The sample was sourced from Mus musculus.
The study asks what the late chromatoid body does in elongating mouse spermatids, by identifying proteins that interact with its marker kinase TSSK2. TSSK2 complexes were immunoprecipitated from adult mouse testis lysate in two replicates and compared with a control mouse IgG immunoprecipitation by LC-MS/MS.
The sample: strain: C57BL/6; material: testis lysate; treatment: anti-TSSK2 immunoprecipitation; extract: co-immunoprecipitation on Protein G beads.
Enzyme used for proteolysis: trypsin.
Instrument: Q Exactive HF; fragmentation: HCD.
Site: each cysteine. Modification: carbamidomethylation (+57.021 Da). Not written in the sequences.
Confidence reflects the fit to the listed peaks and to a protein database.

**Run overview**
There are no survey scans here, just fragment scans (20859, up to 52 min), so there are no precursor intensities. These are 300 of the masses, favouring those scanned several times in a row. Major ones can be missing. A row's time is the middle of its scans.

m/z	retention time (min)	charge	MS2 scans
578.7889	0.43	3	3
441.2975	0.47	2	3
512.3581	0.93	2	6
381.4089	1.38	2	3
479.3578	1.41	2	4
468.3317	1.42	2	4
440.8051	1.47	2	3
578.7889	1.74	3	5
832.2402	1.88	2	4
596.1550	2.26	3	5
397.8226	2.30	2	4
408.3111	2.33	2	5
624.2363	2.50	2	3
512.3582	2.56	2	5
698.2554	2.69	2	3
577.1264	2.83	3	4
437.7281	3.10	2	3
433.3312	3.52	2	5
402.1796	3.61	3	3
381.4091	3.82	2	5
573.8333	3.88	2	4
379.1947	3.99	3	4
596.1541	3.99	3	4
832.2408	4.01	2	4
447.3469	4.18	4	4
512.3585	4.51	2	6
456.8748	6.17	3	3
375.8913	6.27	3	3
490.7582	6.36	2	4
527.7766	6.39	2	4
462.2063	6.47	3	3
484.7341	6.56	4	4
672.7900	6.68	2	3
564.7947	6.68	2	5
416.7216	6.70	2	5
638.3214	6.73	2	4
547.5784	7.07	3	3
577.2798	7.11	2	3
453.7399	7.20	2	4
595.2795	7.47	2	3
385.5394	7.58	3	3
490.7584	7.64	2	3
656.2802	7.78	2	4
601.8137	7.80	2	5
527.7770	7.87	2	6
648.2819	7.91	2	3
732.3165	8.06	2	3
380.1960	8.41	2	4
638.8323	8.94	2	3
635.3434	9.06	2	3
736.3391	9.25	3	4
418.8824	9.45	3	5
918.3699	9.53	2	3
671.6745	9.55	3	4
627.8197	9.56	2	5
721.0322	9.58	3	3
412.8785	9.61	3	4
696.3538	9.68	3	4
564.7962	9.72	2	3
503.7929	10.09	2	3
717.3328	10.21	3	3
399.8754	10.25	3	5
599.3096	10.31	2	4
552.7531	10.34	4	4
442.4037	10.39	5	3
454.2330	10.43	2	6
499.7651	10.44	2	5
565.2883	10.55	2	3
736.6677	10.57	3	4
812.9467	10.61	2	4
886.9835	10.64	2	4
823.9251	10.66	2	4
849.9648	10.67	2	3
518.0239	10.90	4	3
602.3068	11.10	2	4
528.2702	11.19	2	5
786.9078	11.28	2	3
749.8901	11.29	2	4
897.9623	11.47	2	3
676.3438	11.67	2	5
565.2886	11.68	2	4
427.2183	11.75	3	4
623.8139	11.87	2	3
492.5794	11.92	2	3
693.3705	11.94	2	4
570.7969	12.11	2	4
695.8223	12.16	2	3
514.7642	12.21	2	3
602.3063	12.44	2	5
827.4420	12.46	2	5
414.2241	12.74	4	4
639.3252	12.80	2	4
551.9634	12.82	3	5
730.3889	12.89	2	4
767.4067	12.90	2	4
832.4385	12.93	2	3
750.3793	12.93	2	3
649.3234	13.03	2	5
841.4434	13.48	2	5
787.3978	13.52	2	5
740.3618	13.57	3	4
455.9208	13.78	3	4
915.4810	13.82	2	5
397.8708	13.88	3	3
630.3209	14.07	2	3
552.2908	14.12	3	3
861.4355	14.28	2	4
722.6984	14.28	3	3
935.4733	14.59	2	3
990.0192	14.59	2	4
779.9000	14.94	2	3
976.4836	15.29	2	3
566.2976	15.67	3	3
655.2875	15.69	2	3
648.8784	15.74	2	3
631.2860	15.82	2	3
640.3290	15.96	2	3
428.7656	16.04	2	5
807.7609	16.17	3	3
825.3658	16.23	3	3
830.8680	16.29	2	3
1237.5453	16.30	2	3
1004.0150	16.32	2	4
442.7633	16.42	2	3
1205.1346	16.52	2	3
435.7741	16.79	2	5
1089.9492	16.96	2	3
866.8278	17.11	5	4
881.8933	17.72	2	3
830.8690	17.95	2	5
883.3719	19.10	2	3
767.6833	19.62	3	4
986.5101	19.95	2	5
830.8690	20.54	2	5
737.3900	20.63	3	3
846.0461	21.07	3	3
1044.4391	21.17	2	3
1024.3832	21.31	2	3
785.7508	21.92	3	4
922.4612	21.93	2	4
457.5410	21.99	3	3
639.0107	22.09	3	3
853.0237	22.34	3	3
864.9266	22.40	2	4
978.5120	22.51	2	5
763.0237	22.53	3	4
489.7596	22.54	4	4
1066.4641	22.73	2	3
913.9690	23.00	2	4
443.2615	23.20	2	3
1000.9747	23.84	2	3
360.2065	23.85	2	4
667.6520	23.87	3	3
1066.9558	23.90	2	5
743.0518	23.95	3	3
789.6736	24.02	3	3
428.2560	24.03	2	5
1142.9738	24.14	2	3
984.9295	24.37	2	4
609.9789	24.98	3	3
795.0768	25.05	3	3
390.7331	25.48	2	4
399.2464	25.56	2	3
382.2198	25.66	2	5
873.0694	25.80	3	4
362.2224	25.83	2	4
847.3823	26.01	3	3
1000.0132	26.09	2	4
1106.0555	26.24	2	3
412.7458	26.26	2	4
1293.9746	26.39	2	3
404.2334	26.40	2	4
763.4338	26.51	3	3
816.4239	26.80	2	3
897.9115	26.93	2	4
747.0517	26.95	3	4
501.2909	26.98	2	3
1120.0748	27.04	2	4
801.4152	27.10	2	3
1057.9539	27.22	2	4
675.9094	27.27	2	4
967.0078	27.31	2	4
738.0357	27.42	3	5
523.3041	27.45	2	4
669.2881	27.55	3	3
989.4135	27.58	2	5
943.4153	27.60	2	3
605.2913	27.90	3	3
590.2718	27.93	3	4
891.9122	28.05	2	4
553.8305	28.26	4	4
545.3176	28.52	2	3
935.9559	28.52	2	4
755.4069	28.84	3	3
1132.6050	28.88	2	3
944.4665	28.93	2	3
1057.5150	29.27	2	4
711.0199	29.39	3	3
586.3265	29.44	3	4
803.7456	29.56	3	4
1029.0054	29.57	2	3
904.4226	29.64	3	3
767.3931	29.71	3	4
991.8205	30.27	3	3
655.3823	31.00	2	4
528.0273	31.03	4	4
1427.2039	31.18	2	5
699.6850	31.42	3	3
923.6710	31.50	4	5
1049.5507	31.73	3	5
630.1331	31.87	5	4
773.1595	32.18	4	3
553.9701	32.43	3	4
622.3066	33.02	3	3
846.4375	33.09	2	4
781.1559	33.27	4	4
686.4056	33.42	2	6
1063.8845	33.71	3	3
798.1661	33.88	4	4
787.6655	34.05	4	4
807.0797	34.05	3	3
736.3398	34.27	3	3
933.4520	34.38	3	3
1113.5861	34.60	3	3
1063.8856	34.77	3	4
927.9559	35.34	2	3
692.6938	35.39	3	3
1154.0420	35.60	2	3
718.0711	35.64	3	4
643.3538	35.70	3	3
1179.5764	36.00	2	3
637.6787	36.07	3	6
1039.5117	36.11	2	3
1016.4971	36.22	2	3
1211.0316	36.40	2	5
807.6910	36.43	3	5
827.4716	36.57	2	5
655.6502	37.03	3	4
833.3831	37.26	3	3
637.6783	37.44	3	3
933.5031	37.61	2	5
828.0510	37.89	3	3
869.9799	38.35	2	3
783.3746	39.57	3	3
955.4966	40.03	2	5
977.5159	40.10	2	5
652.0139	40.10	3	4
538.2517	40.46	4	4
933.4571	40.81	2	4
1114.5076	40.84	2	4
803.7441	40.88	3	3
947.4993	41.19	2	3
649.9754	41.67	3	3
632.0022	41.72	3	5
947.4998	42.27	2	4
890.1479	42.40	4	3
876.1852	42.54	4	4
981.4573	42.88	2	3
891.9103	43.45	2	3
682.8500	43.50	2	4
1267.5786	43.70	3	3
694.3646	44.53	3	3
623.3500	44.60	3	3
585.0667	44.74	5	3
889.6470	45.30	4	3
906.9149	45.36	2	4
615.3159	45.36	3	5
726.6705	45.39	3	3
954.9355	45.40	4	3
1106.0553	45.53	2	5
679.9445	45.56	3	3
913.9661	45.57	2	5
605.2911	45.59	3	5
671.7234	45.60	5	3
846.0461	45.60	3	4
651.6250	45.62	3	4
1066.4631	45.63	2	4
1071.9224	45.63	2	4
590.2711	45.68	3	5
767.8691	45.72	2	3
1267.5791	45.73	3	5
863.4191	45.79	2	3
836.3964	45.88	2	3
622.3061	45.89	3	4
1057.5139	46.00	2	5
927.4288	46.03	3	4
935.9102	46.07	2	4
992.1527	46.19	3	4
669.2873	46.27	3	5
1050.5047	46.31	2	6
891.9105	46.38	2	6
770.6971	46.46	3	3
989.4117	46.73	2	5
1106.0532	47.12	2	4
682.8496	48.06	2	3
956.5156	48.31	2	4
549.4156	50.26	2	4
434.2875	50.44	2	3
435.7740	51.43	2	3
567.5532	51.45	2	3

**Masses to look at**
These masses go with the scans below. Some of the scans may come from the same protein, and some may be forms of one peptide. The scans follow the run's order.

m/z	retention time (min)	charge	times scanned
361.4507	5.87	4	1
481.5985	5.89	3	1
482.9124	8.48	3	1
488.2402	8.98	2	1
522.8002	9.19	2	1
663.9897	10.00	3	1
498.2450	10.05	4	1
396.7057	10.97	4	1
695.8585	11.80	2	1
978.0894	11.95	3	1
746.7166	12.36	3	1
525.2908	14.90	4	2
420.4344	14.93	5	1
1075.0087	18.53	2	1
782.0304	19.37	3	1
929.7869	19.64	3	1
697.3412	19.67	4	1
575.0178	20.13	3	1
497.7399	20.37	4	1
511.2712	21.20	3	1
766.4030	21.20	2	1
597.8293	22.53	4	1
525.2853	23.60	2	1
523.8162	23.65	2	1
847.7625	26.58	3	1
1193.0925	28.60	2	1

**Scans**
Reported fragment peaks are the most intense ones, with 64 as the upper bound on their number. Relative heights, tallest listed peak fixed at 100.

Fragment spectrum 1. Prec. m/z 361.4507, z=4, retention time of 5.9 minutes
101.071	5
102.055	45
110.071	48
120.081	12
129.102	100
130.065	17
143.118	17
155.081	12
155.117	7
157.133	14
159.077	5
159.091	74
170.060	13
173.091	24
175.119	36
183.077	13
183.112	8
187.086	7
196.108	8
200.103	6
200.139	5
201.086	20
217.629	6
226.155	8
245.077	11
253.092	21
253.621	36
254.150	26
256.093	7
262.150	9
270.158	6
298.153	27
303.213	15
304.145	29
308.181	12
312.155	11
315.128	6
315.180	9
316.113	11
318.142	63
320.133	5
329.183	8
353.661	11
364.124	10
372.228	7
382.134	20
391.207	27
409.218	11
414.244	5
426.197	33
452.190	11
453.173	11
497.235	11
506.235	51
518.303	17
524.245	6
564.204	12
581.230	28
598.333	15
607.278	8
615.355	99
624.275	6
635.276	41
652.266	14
Peaks accounted for: 615.355 y5+; 159.091 imm W; 102.055 imm E; 175.119 y1+; 426.197 b4-NH3+; 518.303 y4+; 303.213 y2+; 598.333 y5-NH3+; 308.181 y5++; 312.155 b3-NH3+; 497.235 b5-NH3+; 183.112 b2-NH3+; 329.183 b3+; 372.228 y6++; 315.128 internal AEN; 200.139 b2+; 414.244 y3-NH3+; 101.071 imm Q
Possible identities:
- KAENAWKPSQKR [99%]

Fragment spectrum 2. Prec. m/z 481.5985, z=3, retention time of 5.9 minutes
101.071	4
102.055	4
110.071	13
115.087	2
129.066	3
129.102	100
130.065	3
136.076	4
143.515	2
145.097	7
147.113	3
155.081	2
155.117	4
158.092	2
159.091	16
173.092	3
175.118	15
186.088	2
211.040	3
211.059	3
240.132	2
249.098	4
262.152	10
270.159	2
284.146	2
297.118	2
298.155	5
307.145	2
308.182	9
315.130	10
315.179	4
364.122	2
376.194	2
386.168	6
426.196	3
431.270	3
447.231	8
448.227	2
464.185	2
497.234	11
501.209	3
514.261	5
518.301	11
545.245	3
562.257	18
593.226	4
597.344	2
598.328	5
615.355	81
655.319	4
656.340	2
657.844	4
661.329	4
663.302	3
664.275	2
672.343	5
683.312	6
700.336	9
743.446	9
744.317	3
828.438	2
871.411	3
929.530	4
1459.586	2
The same neutral mass as scan 1, in a different charge state and at about the same time. Recurring here: scan 1's y1+, y4+, y5+ and y5++.
Peaks accounted for: 615.355 y5+; 159.091 imm W; 175.118 y1+; 518.301 y4+; 497.234 b5-NH3+; 315.130 internal AEN; 700.336 b6+; 743.446 y6+; 308.182 y5++; 683.312 b6-NH3+; 386.168 internal AENA; 598.328 y5-NH3+; 672.343 a6+; 514.261 b5+; 101.071 imm Q; 102.055 imm E; 929.530 y7+; 657.844 y11++; 315.179 internal WK; 501.209 internal ENAW; 426.196 b4-NH3+; 431.270 y3+; 297.118 internal AEN-H2O; 597.344 y5-H2O+; 828.438 b7+; 186.088 internal NA; 158.092 y1-NH3+
Possible identities:
- KAENAWKPSQKR [99%]

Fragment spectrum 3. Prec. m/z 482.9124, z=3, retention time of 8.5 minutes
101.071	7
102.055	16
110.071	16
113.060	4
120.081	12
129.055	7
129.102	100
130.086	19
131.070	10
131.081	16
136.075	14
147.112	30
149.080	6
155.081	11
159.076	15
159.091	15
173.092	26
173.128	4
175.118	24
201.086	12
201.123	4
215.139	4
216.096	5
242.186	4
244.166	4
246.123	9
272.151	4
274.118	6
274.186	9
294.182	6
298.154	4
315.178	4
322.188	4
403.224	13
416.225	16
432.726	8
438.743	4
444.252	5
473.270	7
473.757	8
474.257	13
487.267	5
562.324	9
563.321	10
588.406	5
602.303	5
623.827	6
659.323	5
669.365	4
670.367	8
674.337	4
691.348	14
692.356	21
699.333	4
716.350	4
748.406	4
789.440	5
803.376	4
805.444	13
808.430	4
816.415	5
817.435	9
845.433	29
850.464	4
Peaks accounted for: 129.102 y1-H2O+; 147.112 y1+; 845.433 y8+; 173.092 a2+; 130.086 y1-NH3+; 102.055 imm E; 159.091 imm W; 201.086 b2+; 562.324 y5+; 623.827 y11++; 487.267 y9++; 602.303 b5+; 444.252 y4-NH3+; 659.323 y6-H2O+; 699.333 b6+
Possible identities:
- AESWKPADTEGKK [99%]

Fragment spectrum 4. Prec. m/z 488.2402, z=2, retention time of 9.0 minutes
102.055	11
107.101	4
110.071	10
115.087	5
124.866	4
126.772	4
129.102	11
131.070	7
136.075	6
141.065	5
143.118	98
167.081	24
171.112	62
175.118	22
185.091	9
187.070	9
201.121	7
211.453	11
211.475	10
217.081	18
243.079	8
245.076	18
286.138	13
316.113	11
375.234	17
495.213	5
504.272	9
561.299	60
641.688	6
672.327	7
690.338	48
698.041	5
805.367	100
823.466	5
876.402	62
Peaks accounted for: 805.367 y7+; 143.118 a2+; 171.112 b2+; 876.402 y8+; 561.299 y5+; 690.338 y6+; 175.118 y1+; 245.076 internal DE; 217.081 internal ES; 375.234 y3+; 286.138 b3+; 102.055 imm E; 316.113 internal ADE; 504.272 y4+; 187.070 internal AD; 672.327 y6-H2O+; 201.121 internal SL
Possible identities:
- VADEGESLR [99%]

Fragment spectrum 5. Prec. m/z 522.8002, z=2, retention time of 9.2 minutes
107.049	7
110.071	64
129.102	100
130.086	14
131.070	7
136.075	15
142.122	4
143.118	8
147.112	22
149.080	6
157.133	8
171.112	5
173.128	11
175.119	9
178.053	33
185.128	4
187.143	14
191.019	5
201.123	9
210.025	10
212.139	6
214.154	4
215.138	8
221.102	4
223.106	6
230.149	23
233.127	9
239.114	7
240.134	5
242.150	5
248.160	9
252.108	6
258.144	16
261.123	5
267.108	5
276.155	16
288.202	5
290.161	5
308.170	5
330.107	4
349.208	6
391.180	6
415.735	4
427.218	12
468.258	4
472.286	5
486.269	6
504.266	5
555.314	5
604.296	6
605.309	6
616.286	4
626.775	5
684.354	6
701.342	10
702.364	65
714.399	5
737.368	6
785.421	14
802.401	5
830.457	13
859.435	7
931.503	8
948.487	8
Peaks accounted for: 129.102 y1-H2O+; 702.364 y6+; 147.112 y1+; 276.155 y2+; 258.144 y2-H2O+; 130.086 y1-NH3+; 187.143 a2+; 830.457 y7+; 427.218 internal PTID; 931.503 y8+; 215.138 b2+; 391.180 y3+; 605.309 y5+; 684.354 y6-H2O+; 504.266 y4+; 415.735 y7++
Possible identities:
- ITKPTIDEK [99%]

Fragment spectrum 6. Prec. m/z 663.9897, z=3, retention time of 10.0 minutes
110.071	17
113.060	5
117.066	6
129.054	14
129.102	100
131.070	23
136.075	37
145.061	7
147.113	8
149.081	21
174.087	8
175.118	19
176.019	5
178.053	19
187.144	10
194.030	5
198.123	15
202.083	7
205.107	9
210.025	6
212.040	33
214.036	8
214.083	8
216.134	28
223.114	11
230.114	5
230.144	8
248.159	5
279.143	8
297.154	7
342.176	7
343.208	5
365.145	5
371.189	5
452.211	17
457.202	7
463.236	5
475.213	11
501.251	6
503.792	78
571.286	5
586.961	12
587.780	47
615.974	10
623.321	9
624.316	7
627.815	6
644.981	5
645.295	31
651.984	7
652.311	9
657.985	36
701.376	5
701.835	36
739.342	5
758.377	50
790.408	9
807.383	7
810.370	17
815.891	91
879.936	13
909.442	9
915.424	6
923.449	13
Peaks accounted for: 815.891 y13++; 758.377 y12++; 587.780 y9++; 657.985 precursor-H2O+++; 645.295 y10++; 175.118 y1+; 879.936 y14++; 923.449 y15++; 586.961 y14+++; 475.213 b5+; 615.974 y15+++; 230.144 y3++; 214.083 b3-H2O+; 457.202 b5-H2O+; 342.176 b4-H2O+; 807.383 y13-NH3++; 145.061 b2+; 915.424 y7-NH3+; 117.066 a2+; 644.981 y16+++; 571.286 y4-NH3+; 701.376 b7+
Possible identities:
- GSSKDLLDNQSQEEQRR [99%]

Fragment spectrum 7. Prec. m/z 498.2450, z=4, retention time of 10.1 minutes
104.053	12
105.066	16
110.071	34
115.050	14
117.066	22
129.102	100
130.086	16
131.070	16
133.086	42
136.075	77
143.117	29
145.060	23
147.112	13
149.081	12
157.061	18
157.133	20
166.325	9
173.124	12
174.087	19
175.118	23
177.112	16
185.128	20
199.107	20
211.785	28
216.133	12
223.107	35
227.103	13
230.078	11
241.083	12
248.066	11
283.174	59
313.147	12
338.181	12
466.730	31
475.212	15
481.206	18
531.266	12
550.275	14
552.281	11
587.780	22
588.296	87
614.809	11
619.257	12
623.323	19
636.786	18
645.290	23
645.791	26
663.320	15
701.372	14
The same neutral mass as scan 6, in a different charge state and at about the same time. The peaks in common include that scan's b2+, b5+, y1+, y9++ and y10++.
Peaks accounted for: 588.296 b6+; 466.730 y7++; 645.791 y10++ M+1; 645.290 y10++; 145.060 b2+; 175.118 y1+; 587.780 y9++; 117.066 a2+; 475.212 b5+
Possible identities:
- GSSKDLLDNQSQEEQRR [90%]

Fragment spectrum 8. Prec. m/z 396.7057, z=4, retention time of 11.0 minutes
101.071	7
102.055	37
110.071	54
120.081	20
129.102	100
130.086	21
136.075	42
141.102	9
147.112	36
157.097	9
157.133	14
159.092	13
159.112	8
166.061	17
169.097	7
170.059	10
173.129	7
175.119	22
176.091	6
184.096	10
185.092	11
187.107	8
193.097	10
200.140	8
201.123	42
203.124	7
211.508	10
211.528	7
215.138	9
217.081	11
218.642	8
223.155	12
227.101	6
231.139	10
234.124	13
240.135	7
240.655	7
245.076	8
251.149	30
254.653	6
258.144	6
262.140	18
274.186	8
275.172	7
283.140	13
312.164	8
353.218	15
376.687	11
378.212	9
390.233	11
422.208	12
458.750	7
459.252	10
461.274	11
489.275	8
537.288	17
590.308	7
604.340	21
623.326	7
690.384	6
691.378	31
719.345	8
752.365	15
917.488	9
Peaks accounted for: 129.102 y1-H2O+; 110.071 imm H; 102.055 imm E; 147.112 y1+; 130.086 y1-NH3+; 262.140 y2+; 752.365 b6+; 461.274 y4+; 376.687 b6++; 390.233 y3+; 231.139 y4++; 187.107 y3-NH3++; 312.164 b5++; 719.345 y6+; 623.326 b5+; 590.308 y5+; 254.653 b4++
Possible identities:
- TRLHDELEEAKDK [99%]

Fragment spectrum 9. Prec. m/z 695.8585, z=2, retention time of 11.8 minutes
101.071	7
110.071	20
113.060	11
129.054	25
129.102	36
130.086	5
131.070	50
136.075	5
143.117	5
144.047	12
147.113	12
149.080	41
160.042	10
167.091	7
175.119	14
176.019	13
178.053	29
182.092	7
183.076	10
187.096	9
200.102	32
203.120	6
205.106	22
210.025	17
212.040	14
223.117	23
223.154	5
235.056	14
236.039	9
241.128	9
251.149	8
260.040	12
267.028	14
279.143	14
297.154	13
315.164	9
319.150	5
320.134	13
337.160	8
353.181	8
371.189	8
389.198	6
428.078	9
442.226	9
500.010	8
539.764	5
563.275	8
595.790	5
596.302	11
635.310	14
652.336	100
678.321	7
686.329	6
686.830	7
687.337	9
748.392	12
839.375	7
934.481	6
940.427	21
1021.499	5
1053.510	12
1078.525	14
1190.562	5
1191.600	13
Peaks accounted for: 129.102 y1-H2O+; 200.102 b2+; 1078.525 y12+; 1191.600 y13+; 748.392 y9+; 147.113 y1+; 596.302 y13++; 183.076 b2-NH3+; 315.164 y4-NH3+; 687.337 precursor-NH3++; 353.181 b4-NH3+; 563.275 y7+; 182.092 b2-H2O+; 101.071 imm Q; 934.481 y10+; 130.086 y1-NH3+; 1021.499 y11+; 539.764 y12++
Possible identities:
- AQLGSWGKGSSGGAK [99%]
Further peaks fit a co-eluting peptide: QAHLTNQYMQR [z=2] - 175.119 y1+; 337.160 b3+; 839.375 y6+; 940.427 y7+; 1053.510 y8+; 1190.562 y9+

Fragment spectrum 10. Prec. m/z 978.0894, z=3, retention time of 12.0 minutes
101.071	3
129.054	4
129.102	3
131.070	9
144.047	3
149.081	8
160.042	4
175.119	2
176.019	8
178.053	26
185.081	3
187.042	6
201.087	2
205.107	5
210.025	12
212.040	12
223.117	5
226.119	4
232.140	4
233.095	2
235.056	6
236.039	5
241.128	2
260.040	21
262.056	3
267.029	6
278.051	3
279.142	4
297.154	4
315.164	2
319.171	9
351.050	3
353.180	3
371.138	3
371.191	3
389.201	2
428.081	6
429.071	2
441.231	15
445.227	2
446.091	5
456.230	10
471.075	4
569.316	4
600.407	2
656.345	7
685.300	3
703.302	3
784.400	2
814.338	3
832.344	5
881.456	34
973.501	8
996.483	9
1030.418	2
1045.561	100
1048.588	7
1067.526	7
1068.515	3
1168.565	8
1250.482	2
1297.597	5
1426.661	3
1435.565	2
Peaks accounted for: 881.456 y8+; 441.231 y8++; 456.230 y4+; 996.483 y9+; 319.171 y3+; 1168.565 y11+; 656.345 y6+; 1067.526 y10+; 832.344 b7+; 1297.597 y12+; 569.316 y5+; 232.140 y2+; 101.071 imm Q; 703.302 b6+; 814.338 b7-H2O+; 371.138 b3-H2O+; 1426.661 y13+; 685.300 b6-H2O+; 233.095 a2+; 1250.482 b11+; 784.400 y7+; 1030.418 b9-H2O+; 315.164 internal DKA; 175.119 y1+; 1435.565 b13+
Possible identities:
- EMQDKAESESDGQAEETADPQSLHSGR [99%]

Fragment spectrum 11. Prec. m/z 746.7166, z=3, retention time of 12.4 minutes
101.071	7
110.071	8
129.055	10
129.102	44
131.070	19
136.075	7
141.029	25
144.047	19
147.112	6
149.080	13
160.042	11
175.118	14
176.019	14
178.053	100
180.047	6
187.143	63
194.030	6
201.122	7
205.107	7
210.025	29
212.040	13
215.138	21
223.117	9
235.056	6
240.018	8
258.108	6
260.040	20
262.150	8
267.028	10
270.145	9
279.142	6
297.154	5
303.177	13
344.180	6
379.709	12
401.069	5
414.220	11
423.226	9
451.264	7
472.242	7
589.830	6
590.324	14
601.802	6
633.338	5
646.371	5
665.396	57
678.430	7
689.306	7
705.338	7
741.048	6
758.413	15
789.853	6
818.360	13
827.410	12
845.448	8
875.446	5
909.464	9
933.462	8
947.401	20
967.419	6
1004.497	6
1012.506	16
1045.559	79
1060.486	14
Peaks accounted for: 187.143 a2+; 215.138 b2+; 947.401 y7+; 1012.506 y16++; 1060.486 y8+; 175.118 y1+; 303.177 y2+; 818.360 y6+; 827.410 y13++; 110.071 imm H; 101.071 imm Q; 472.242 b4+; 344.180 b3+; 589.830 b10++; 875.446 y14-NH3++; 646.371 b11++
Possible identities:
- TIEQIHKEAKIEEQEEQR [99%]

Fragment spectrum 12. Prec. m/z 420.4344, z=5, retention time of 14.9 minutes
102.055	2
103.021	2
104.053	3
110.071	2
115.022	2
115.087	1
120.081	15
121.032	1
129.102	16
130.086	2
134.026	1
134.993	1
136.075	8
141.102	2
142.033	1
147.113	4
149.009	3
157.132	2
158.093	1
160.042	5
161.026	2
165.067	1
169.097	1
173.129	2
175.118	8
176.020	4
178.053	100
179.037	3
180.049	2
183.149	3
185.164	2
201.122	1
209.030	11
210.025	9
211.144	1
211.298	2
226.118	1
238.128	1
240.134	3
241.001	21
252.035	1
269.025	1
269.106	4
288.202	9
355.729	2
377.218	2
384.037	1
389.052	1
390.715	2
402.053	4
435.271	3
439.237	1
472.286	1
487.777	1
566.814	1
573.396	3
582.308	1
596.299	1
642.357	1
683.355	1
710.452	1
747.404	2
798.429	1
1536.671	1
Peaks accounted for: 120.081 imm F; 288.202 y2+; 175.118 y1+; 435.271 y3+; 240.134 b2-H2O+; 390.715 b7-H2O++; 102.055 a1+; 747.404 y6+; 566.814 y10++; 487.777 y8++; 439.237 b8-H2O++; 798.429 b7+; 158.093 y1-NH3+
Possible identities:
- EKSDKPIPAGTARPNTFLR [90%]

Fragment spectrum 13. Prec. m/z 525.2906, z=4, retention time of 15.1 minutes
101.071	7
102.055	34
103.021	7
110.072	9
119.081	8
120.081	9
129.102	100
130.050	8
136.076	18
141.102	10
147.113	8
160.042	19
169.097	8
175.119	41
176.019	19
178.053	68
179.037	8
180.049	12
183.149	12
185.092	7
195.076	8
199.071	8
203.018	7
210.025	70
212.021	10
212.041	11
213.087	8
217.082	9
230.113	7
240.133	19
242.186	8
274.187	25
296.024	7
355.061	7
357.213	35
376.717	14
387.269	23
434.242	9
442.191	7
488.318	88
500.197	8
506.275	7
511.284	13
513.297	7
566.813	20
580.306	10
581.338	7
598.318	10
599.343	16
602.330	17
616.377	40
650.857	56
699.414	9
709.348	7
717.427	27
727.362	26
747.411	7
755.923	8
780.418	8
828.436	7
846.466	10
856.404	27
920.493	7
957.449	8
The same neutral mass as scan 12, at another charge and at about the same time. The peaks in common include that scan's y1+, y6+ and y10++.
Peaks accounted for: 650.857 y12++; 175.119 y1+; 102.055 a1+; 566.813 y10++; 240.133 b2-H2O+; 602.330 y11++; 598.318 b12++; 434.242 y12+++; 120.081 imm F; 780.418 b7-H2O+; 755.923 y14++; 442.191 b4-H2O+; 747.411 y6+; 230.113 internal AGT
Possible identities:
- EKSDKPIPAGTARPNTFLR [90%]

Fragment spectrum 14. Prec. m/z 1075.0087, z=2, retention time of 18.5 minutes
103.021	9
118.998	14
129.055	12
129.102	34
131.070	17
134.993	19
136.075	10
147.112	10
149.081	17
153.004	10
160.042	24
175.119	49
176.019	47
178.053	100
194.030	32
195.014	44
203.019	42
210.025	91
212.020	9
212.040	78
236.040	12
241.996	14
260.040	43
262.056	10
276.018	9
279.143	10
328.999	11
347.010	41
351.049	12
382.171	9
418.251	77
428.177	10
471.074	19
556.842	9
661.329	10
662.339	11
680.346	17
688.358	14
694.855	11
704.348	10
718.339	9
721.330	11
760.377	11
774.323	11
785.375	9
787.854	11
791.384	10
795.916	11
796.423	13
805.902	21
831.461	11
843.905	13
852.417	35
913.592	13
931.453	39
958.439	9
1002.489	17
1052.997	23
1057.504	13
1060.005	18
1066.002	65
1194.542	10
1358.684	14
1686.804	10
Peaks accounted for: 418.251 y3+; 1066.002 precursor-H2O++; 175.119 y1+; 931.453 y18++; 852.417 y16++; 1002.489 y8-NH3+; 680.346 y5+; 843.905 y16-NH3++; 774.323 b9+; 662.339 y5-H2O+; 760.377 y14++; 1686.804 y16-NH3+; 791.384 y6-H2O+; 428.177 b5-H2O+
Possible identities:
- ASESAPSGSPSATPLEFDSRR [90%]

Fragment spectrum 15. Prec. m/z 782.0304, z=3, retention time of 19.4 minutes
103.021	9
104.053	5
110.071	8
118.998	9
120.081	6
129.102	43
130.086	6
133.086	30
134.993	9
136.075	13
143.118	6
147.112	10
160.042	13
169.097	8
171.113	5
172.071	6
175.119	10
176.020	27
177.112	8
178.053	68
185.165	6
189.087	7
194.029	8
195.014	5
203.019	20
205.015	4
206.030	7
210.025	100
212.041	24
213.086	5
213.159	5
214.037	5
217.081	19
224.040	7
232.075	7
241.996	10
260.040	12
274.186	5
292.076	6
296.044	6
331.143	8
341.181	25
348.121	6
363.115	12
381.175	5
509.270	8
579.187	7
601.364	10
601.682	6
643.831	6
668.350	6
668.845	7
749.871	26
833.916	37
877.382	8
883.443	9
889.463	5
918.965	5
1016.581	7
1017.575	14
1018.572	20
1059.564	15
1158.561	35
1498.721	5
Peaks accounted for: 833.916 y15++; 1158.561 y10+; 749.871 y13++; 341.181 internal PDK; 217.081 b2+; 363.115 internal MCA; 175.119 y1+; 883.443 y16++; 509.270 internal PAPDK; 331.143 internal CAV; 877.382 y7+; 579.187 b5+; 189.087 a2+; 348.121 b3+; 643.831 y11++; 918.965 y17++; 381.175 internal PAPD; 104.053 imm M; 1498.721 y13+
Possible identities:
- SEMCAVPAPDKPALSEEEVER [99%]

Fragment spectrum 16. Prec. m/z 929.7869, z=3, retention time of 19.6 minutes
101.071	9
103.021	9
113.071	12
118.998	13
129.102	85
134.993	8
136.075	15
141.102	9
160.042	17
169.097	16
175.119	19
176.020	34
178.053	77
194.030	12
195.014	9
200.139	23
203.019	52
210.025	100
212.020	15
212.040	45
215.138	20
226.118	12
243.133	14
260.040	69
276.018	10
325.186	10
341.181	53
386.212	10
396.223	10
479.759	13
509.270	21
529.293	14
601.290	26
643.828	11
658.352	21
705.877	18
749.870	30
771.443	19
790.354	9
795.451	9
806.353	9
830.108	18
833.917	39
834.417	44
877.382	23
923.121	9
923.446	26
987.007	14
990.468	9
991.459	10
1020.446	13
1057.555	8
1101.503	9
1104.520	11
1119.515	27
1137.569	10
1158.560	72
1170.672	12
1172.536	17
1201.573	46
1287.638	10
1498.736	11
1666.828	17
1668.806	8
Peaks accounted for: 1158.560 y10+; 341.181 internal PDK; 834.417 y15++ M+1; 833.917 y15++; 749.870 y13++; 1119.515 b10+; 923.446 precursor-NH3+++; 877.382 y7+; 509.270 internal PAPDK; 215.138 a2+; 175.119 y1+; 1172.536 y21++; 1666.828 y15+; 243.133 b2+; 529.293 b5+; 1020.446 b9+; 643.828 y11++; 1498.736 y13+; 923.121 precursor-H2O+++; 990.468 y8+; 790.354 y6+; 1101.503 b10-H2O+
Possible identities:
- ELAKSEMCAVPAPDKPALSEEEVER via the M+2 peak [99%]

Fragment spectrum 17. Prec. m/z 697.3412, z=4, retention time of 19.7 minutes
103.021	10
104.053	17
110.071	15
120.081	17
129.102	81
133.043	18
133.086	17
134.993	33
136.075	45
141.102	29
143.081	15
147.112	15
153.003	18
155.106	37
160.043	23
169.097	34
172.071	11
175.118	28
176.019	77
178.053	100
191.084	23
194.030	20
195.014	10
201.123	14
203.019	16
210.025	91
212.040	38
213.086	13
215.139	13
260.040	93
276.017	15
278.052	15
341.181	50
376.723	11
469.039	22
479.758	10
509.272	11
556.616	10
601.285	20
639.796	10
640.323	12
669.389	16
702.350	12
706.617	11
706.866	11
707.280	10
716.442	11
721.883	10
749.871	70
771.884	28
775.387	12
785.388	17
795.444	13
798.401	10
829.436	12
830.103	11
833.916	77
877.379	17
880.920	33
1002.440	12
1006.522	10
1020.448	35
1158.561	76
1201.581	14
Peaks accounted for: 833.916 y15++; 1158.561 y10+; 749.871 y13++; 341.181 internal PDK; 1020.448 b9+; 175.118 y1+; 133.043 imm C(cam); 104.053 imm M; 785.388 y14++; 215.139 a2+; 1002.440 b9-H2O+; 640.323 b6-H2O+; 509.272 internal PAPDK
Possible identities:
- ELAKSEMCAVPAPDKPALSEEEVER via the M+1 peak [90%]

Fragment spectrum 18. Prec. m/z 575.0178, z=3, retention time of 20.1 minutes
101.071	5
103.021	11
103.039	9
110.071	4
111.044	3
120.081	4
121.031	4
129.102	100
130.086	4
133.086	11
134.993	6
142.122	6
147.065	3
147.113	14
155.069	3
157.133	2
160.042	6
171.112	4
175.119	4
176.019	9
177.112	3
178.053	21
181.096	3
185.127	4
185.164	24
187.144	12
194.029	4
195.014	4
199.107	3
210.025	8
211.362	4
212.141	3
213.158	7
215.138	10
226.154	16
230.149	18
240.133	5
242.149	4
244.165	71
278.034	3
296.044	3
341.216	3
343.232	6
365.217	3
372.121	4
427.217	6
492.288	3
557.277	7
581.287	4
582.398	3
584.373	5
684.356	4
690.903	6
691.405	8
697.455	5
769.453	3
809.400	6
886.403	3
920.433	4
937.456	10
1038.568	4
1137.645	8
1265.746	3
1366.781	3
Peaks accounted for: 129.102 y1-H2O+; 244.165 y2+; 226.154 y2-H2O+; 147.113 y1+; 187.144 a2+; 215.138 b2+; 691.405 b12++ M+1; 690.903 b12++; 343.232 b3+; 427.217 internal PTID; 697.455 y6+; 584.373 y5+; 101.071 imm Q; 684.356 internal PTIDEK; 130.086 y1-NH3+; 341.216 internal QLV; 769.453 b7+; 1265.746 y11-H2O+
Possible identities:
- ITKPTIDEKIQLVPK [99%]

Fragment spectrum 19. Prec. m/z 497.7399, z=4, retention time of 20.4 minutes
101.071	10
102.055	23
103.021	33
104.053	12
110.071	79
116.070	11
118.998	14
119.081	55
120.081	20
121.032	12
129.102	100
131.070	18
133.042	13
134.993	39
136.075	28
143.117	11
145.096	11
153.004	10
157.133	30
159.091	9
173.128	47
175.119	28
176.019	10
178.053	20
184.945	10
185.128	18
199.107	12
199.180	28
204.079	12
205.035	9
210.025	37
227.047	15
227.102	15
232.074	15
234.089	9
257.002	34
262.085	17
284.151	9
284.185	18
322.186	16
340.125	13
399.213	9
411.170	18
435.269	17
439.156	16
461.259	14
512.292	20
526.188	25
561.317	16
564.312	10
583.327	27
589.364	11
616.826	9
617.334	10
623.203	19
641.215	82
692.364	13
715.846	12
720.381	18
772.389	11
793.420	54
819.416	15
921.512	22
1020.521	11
Peaks accounted for: 641.215 b6+; 110.071 imm H; 793.420 y6+; 175.119 y1+; 526.188 b5+; 102.055 imm E; 921.512 y7+; 120.081 imm F; 623.203 b6-H2O+; 435.269 y3+; 439.156 internal HADD; 561.317 y9++; 322.186 y2+; 461.259 y7++; 340.125 b3+; 692.364 y5+; 101.071 imm Q; 617.334 y10-NH3++; 564.312 y4+; 616.826 y10-H2O++
Possible identities:
- DSHADDPESIKTQELFR [99%]

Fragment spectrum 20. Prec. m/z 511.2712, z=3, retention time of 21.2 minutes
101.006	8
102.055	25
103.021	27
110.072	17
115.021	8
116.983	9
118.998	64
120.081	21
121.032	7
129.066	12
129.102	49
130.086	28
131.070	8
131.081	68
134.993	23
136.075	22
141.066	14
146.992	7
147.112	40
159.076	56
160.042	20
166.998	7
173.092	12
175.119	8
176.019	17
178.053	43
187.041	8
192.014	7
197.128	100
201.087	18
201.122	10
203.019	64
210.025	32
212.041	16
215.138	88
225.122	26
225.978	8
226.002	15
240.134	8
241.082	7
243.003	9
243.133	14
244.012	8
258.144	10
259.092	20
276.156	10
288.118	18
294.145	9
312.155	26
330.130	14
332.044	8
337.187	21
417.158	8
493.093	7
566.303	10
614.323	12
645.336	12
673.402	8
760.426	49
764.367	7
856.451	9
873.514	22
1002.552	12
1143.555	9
Peaks accounted for: 215.138 a2+; 760.426 y6+; 129.102 y1-H2O+; 147.112 y1+; 130.086 y1-NH3+; 225.122 b2-H2O+; 312.155 b3-H2O+; 102.055 a1+; 873.514 y7+; 288.118 internal SAE; 243.133 b2+; 330.130 internal AEE; 1002.552 y8+; 645.336 y11++; 258.144 y2-H2O+; 566.303 y9++; 276.156 y2+; 1143.555 b10+; 417.158 internal SAEE; 673.402 y5+
Possible identities:
- ELSAEELSQRLEK [99%]

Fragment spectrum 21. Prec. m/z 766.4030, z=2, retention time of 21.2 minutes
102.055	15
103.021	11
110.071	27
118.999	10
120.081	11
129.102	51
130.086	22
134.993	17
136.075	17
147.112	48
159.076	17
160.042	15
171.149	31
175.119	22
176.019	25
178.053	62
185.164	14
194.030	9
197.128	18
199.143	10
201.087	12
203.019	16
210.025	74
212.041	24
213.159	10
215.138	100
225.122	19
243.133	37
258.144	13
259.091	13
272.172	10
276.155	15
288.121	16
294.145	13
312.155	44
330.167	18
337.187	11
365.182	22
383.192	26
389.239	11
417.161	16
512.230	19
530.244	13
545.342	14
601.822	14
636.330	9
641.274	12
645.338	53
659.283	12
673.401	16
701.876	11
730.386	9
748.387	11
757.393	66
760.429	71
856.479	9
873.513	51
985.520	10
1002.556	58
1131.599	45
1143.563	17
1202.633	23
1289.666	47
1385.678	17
Same neutral mass as scan 20, at another charge and at about the same time. Shared peaks include scan 20's b10+, y1+, y2+, y5+, y6+, y7+, y8+ and y11++.
Peaks accounted for: 215.138 a2+; 760.429 y6+; 757.393 precursor-H2O++; 1002.556 y8+; 645.338 y11++; 873.513 y7+; 129.102 y1-H2O+; 147.112 y1+; 1289.666 y11+; 1131.599 y9+; 312.155 b3-H2O+; 243.133 b2+; 383.192 b4-H2O+; 1202.633 y10+; 130.086 y1-NH3+; 512.230 b5-H2O+; 225.122 b2-H2O+; 330.167 b3+; 1385.678 b12+; 1143.563 b10+; 159.076 internal SA; 417.161 internal SAEE; 288.121 internal SAE; 673.401 y5+; 276.155 y2+; 102.055 a1+; 601.822 y10++; 545.342 y4+; 259.091 internal EE; 258.144 y2-H2O+; 530.244 b5+; 659.283 b6+; 641.274 b6-H2O+; 201.087 internal AE; 389.239 y3+; 701.876 y12++; 636.330 y11-H2O++; 856.479 y7-NH3+
Possible identities:
- ELSAEELSQRLEK [99%]

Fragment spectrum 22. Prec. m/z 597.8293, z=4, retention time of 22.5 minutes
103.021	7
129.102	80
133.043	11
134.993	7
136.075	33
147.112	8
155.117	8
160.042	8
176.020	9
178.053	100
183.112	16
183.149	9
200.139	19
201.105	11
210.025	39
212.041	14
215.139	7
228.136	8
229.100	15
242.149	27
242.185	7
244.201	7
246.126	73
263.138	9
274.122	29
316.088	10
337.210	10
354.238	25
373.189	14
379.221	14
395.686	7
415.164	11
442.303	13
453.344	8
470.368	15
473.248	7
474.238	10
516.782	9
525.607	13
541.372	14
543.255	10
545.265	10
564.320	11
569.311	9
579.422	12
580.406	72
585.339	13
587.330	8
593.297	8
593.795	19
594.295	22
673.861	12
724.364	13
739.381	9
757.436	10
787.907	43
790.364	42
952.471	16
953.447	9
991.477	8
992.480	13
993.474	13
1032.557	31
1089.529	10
Peaks accounted for: 129.102 y1-H2O+; 246.126 a2+; 787.907 y14++; 1032.557 y9+; 274.122 b2+; 373.189 b3+; 442.303 internal VTLK; 525.607 y14+++; 673.861 y12++; 415.164 internal PMAD; 564.320 y4+; 133.043 a1+; 474.238 b4+; 543.255 internal PMADK; 516.782 y9++; 569.311 b5-H2O+; 739.381 y13++; 147.112 y1+
Possible identities:
- CLVTLKVPMADKPGNTVNFRK [99%]

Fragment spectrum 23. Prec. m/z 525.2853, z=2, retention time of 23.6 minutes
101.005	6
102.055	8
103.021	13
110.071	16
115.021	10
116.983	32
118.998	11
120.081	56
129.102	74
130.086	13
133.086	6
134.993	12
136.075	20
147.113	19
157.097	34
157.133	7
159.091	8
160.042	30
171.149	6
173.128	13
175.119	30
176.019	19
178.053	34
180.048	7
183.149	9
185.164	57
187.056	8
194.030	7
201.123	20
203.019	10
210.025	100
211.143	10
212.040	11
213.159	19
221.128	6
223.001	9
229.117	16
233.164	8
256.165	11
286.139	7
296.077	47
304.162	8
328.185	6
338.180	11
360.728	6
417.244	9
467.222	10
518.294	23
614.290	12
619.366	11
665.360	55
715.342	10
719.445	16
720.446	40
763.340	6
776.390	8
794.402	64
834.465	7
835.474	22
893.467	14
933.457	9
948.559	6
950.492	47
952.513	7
Peaks accounted for: 129.102 a2+; 794.402 y6+; 120.081 imm F; 665.360 y5+; 950.492 y8+; 157.097 b2+; 175.119 y1+; 518.294 y4+; 893.467 y7+; 256.165 b3+; 933.457 y8-NH3+; 417.244 y3+; 776.390 y6-H2O+; 304.162 y2+; 102.055 imm E; 286.139 internal GVE
Possible identities:
- VGVEFTLER [99%]

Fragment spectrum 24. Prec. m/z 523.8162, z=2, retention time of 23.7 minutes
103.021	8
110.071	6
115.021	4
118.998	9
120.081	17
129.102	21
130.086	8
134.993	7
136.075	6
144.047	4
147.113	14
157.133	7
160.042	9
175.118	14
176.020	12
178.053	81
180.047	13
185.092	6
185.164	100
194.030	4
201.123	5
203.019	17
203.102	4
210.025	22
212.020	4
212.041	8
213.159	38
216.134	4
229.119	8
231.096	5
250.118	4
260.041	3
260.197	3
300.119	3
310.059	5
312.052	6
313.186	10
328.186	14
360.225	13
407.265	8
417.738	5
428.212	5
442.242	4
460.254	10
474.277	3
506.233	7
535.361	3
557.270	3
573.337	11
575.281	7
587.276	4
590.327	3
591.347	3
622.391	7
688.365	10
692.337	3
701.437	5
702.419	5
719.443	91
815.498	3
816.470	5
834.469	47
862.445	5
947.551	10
Peaks accounted for: 185.164 a2+; 719.443 y6+; 834.469 y7+; 213.159 b2+; 129.102 y1-H2O+; 120.081 imm F; 328.186 b3+; 147.113 y1+; 360.225 y6++; 573.337 internal PSKFL; 460.254 internal PSKF; 947.551 y8+; 313.186 internal PSK; 407.265 y3+; 130.086 y1-NH3+; 229.119 internal LD; 622.391 y5+; 185.092 internal PS; 201.123 internal LD-CO; 428.212 internal DPSK; 701.437 y6-H2O+; 702.419 y6-NH3+; 417.738 y7++; 216.134 internal SK; 535.361 y4+; 260.197 y2+; 474.277 y8++; 300.119 internal DPS
Possible identities:
- VLDPSKFLK [99%]

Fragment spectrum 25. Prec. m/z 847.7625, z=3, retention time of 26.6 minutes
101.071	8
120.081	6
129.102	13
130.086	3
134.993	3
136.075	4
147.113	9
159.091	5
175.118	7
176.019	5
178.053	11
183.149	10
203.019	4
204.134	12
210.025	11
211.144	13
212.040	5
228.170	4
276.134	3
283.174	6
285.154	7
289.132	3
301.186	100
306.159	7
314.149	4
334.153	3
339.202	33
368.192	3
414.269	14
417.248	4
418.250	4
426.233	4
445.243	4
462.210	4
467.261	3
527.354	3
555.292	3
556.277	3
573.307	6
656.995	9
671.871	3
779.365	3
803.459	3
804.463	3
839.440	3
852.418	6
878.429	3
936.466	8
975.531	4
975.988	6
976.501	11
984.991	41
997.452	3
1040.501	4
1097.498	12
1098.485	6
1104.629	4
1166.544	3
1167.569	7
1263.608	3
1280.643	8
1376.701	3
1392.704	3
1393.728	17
Peaks accounted for: 984.991 y19++; 936.466 y18++; 101.071 imm Q; 175.118 y1+; 975.988 y19-H2O++; 852.418 y16++; 120.081 imm F; 573.307 b5+; 418.250 y3+; 1040.501 y20-NH3++; 314.149 b3-H2O+; 417.248 a4+; 445.243 b4+; 555.292 b5-H2O+; 556.277 b5-NH3+
Possible identities:
- FSPLQPPAPSGSPSATPLEFDSRR [90%]
Further peaks fit a co-eluting peptide: WFQQKYDGIILPGK [z=2] - 147.113 y1+; 204.134 y2+; 301.186 y3+; 334.153 b2+; 414.269 y4+; 462.210 b3+; 527.354 y5+

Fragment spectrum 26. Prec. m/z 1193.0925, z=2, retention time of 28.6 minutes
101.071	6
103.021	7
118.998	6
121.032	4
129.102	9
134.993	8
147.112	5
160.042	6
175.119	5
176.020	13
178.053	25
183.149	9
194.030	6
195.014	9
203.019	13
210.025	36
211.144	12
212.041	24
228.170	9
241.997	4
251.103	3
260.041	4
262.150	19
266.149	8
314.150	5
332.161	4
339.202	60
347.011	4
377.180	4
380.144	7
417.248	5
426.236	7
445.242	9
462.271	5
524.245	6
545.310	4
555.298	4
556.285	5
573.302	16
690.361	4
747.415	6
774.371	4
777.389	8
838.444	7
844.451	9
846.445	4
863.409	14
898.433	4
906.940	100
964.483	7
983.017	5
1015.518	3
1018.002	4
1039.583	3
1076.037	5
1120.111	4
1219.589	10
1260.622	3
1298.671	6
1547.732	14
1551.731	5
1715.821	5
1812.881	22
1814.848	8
Relative to scan 25, this peptide measures about 156.10 Da lighter. Shared peaks include scan 25's b4+, b5+ and y1+. Moved by the same mass, divided by the ion's charge: that scan's y3+ to 262.150 (y2+ here), y16++ to 774.371 (y15++ here), y19++ to 906.940 (y18++ here).
Peaks accounted for: 906.940 y18++; 339.202 internal PLQ; 1812.881 y18+; 262.150 y2+; 573.302 b5+; 1547.732 y15+; 211.144 internal PL; 1219.589 y11+; 183.149 internal PL-CO; 445.242 b4+; 266.149 internal PPA; 838.444 b8+; 426.236 internal SPLQ; 101.071 imm Q; 524.245 y4+; 175.119 y1+; 1715.821 y17+; 417.248 a4+; 314.150 b3-H2O+; 1076.037 y21++; 545.310 a5+; 332.161 b3+; 377.180 y3+; 898.433 y18-NH3++; 774.371 y15++
Possible identities:
- FSPLQPPAPSGSPSATPLEFDSR [99%]

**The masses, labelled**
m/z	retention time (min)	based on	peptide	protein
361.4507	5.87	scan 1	KAENAWKPSQKR	Eif4g3
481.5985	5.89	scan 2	KAENAWKPSQKR	Eif4g3
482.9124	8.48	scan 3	AESWKPADTEGKK	Eif4g3
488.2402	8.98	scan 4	VADEGESLR	Eif4g3
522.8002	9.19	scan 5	ITKPTIDEK	Eif4g3
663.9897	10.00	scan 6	GSSKDLLDNQSQEEQRR	Eif4g3
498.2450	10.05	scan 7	GSSKDLLDNQSQEEQRR	Eif4g3
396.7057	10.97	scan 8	TRLHDELEEAKDK	Eif4g3
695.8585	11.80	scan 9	AQLGSWGKGSSGGAK	Eif4g3
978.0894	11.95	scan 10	EMQDKAESESDGQAEETADPQSLHSGR	Eif4g3
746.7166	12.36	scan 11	TIEQIHKEAKIEEQEEQR	Eif4g3
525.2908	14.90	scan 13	EKSDKPIPAGTARPNTFLR	Eif4g3
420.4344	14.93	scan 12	EKSDKPIPAGTARPNTFLR	Eif4g3
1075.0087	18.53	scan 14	ASESAPSGSPSATPLEFDSRR	a variant or close relative of Eif4g3
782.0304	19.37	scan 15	SEMCAVPAPDKPALSEEEVER	Eif4g3
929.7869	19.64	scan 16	ELAKSEMCAVPAPDKPALSEEEVER via the M+2 peak	Eif4g3
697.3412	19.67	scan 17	ELAKSEMCAVPAPDKPALSEEEVER via the M+1 peak	Eif4g3
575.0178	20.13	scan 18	ITKPTIDEKIQLVPK	Eif4g3
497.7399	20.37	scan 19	DSHADDPESIKTQELFR	Eif4g3
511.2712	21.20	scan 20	ELSAEELSQRLEK	Eif4g3
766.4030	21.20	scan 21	ELSAEELSQRLEK	Eif4g3
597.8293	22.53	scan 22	CLVTLKVPMADKPGNTVNFRK	Eif4g3
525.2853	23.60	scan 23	VGVEFTLER	Eif4g3
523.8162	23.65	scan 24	VLDPSKFLK	Eif4g3
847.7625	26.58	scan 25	FSPLQPPAPSGSPSATPLEFDSRR	Eif4g3
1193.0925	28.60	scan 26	FSPLQPPAPSGSPSATPLEFDSR	Eif4g3

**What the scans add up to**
- Scans 1, 2, 3, 4, 5, 6, 7, 8, 9, 10, 11, 12, 13, 14, 15, 16, 17, 18, 19, 20, 21, 22, 23, 24, 25 and 26: 21 peptides of Eukaryotic translation initiation factor 4 gamma 3 (Eif4g3, Q80XI3) or of its close relatives.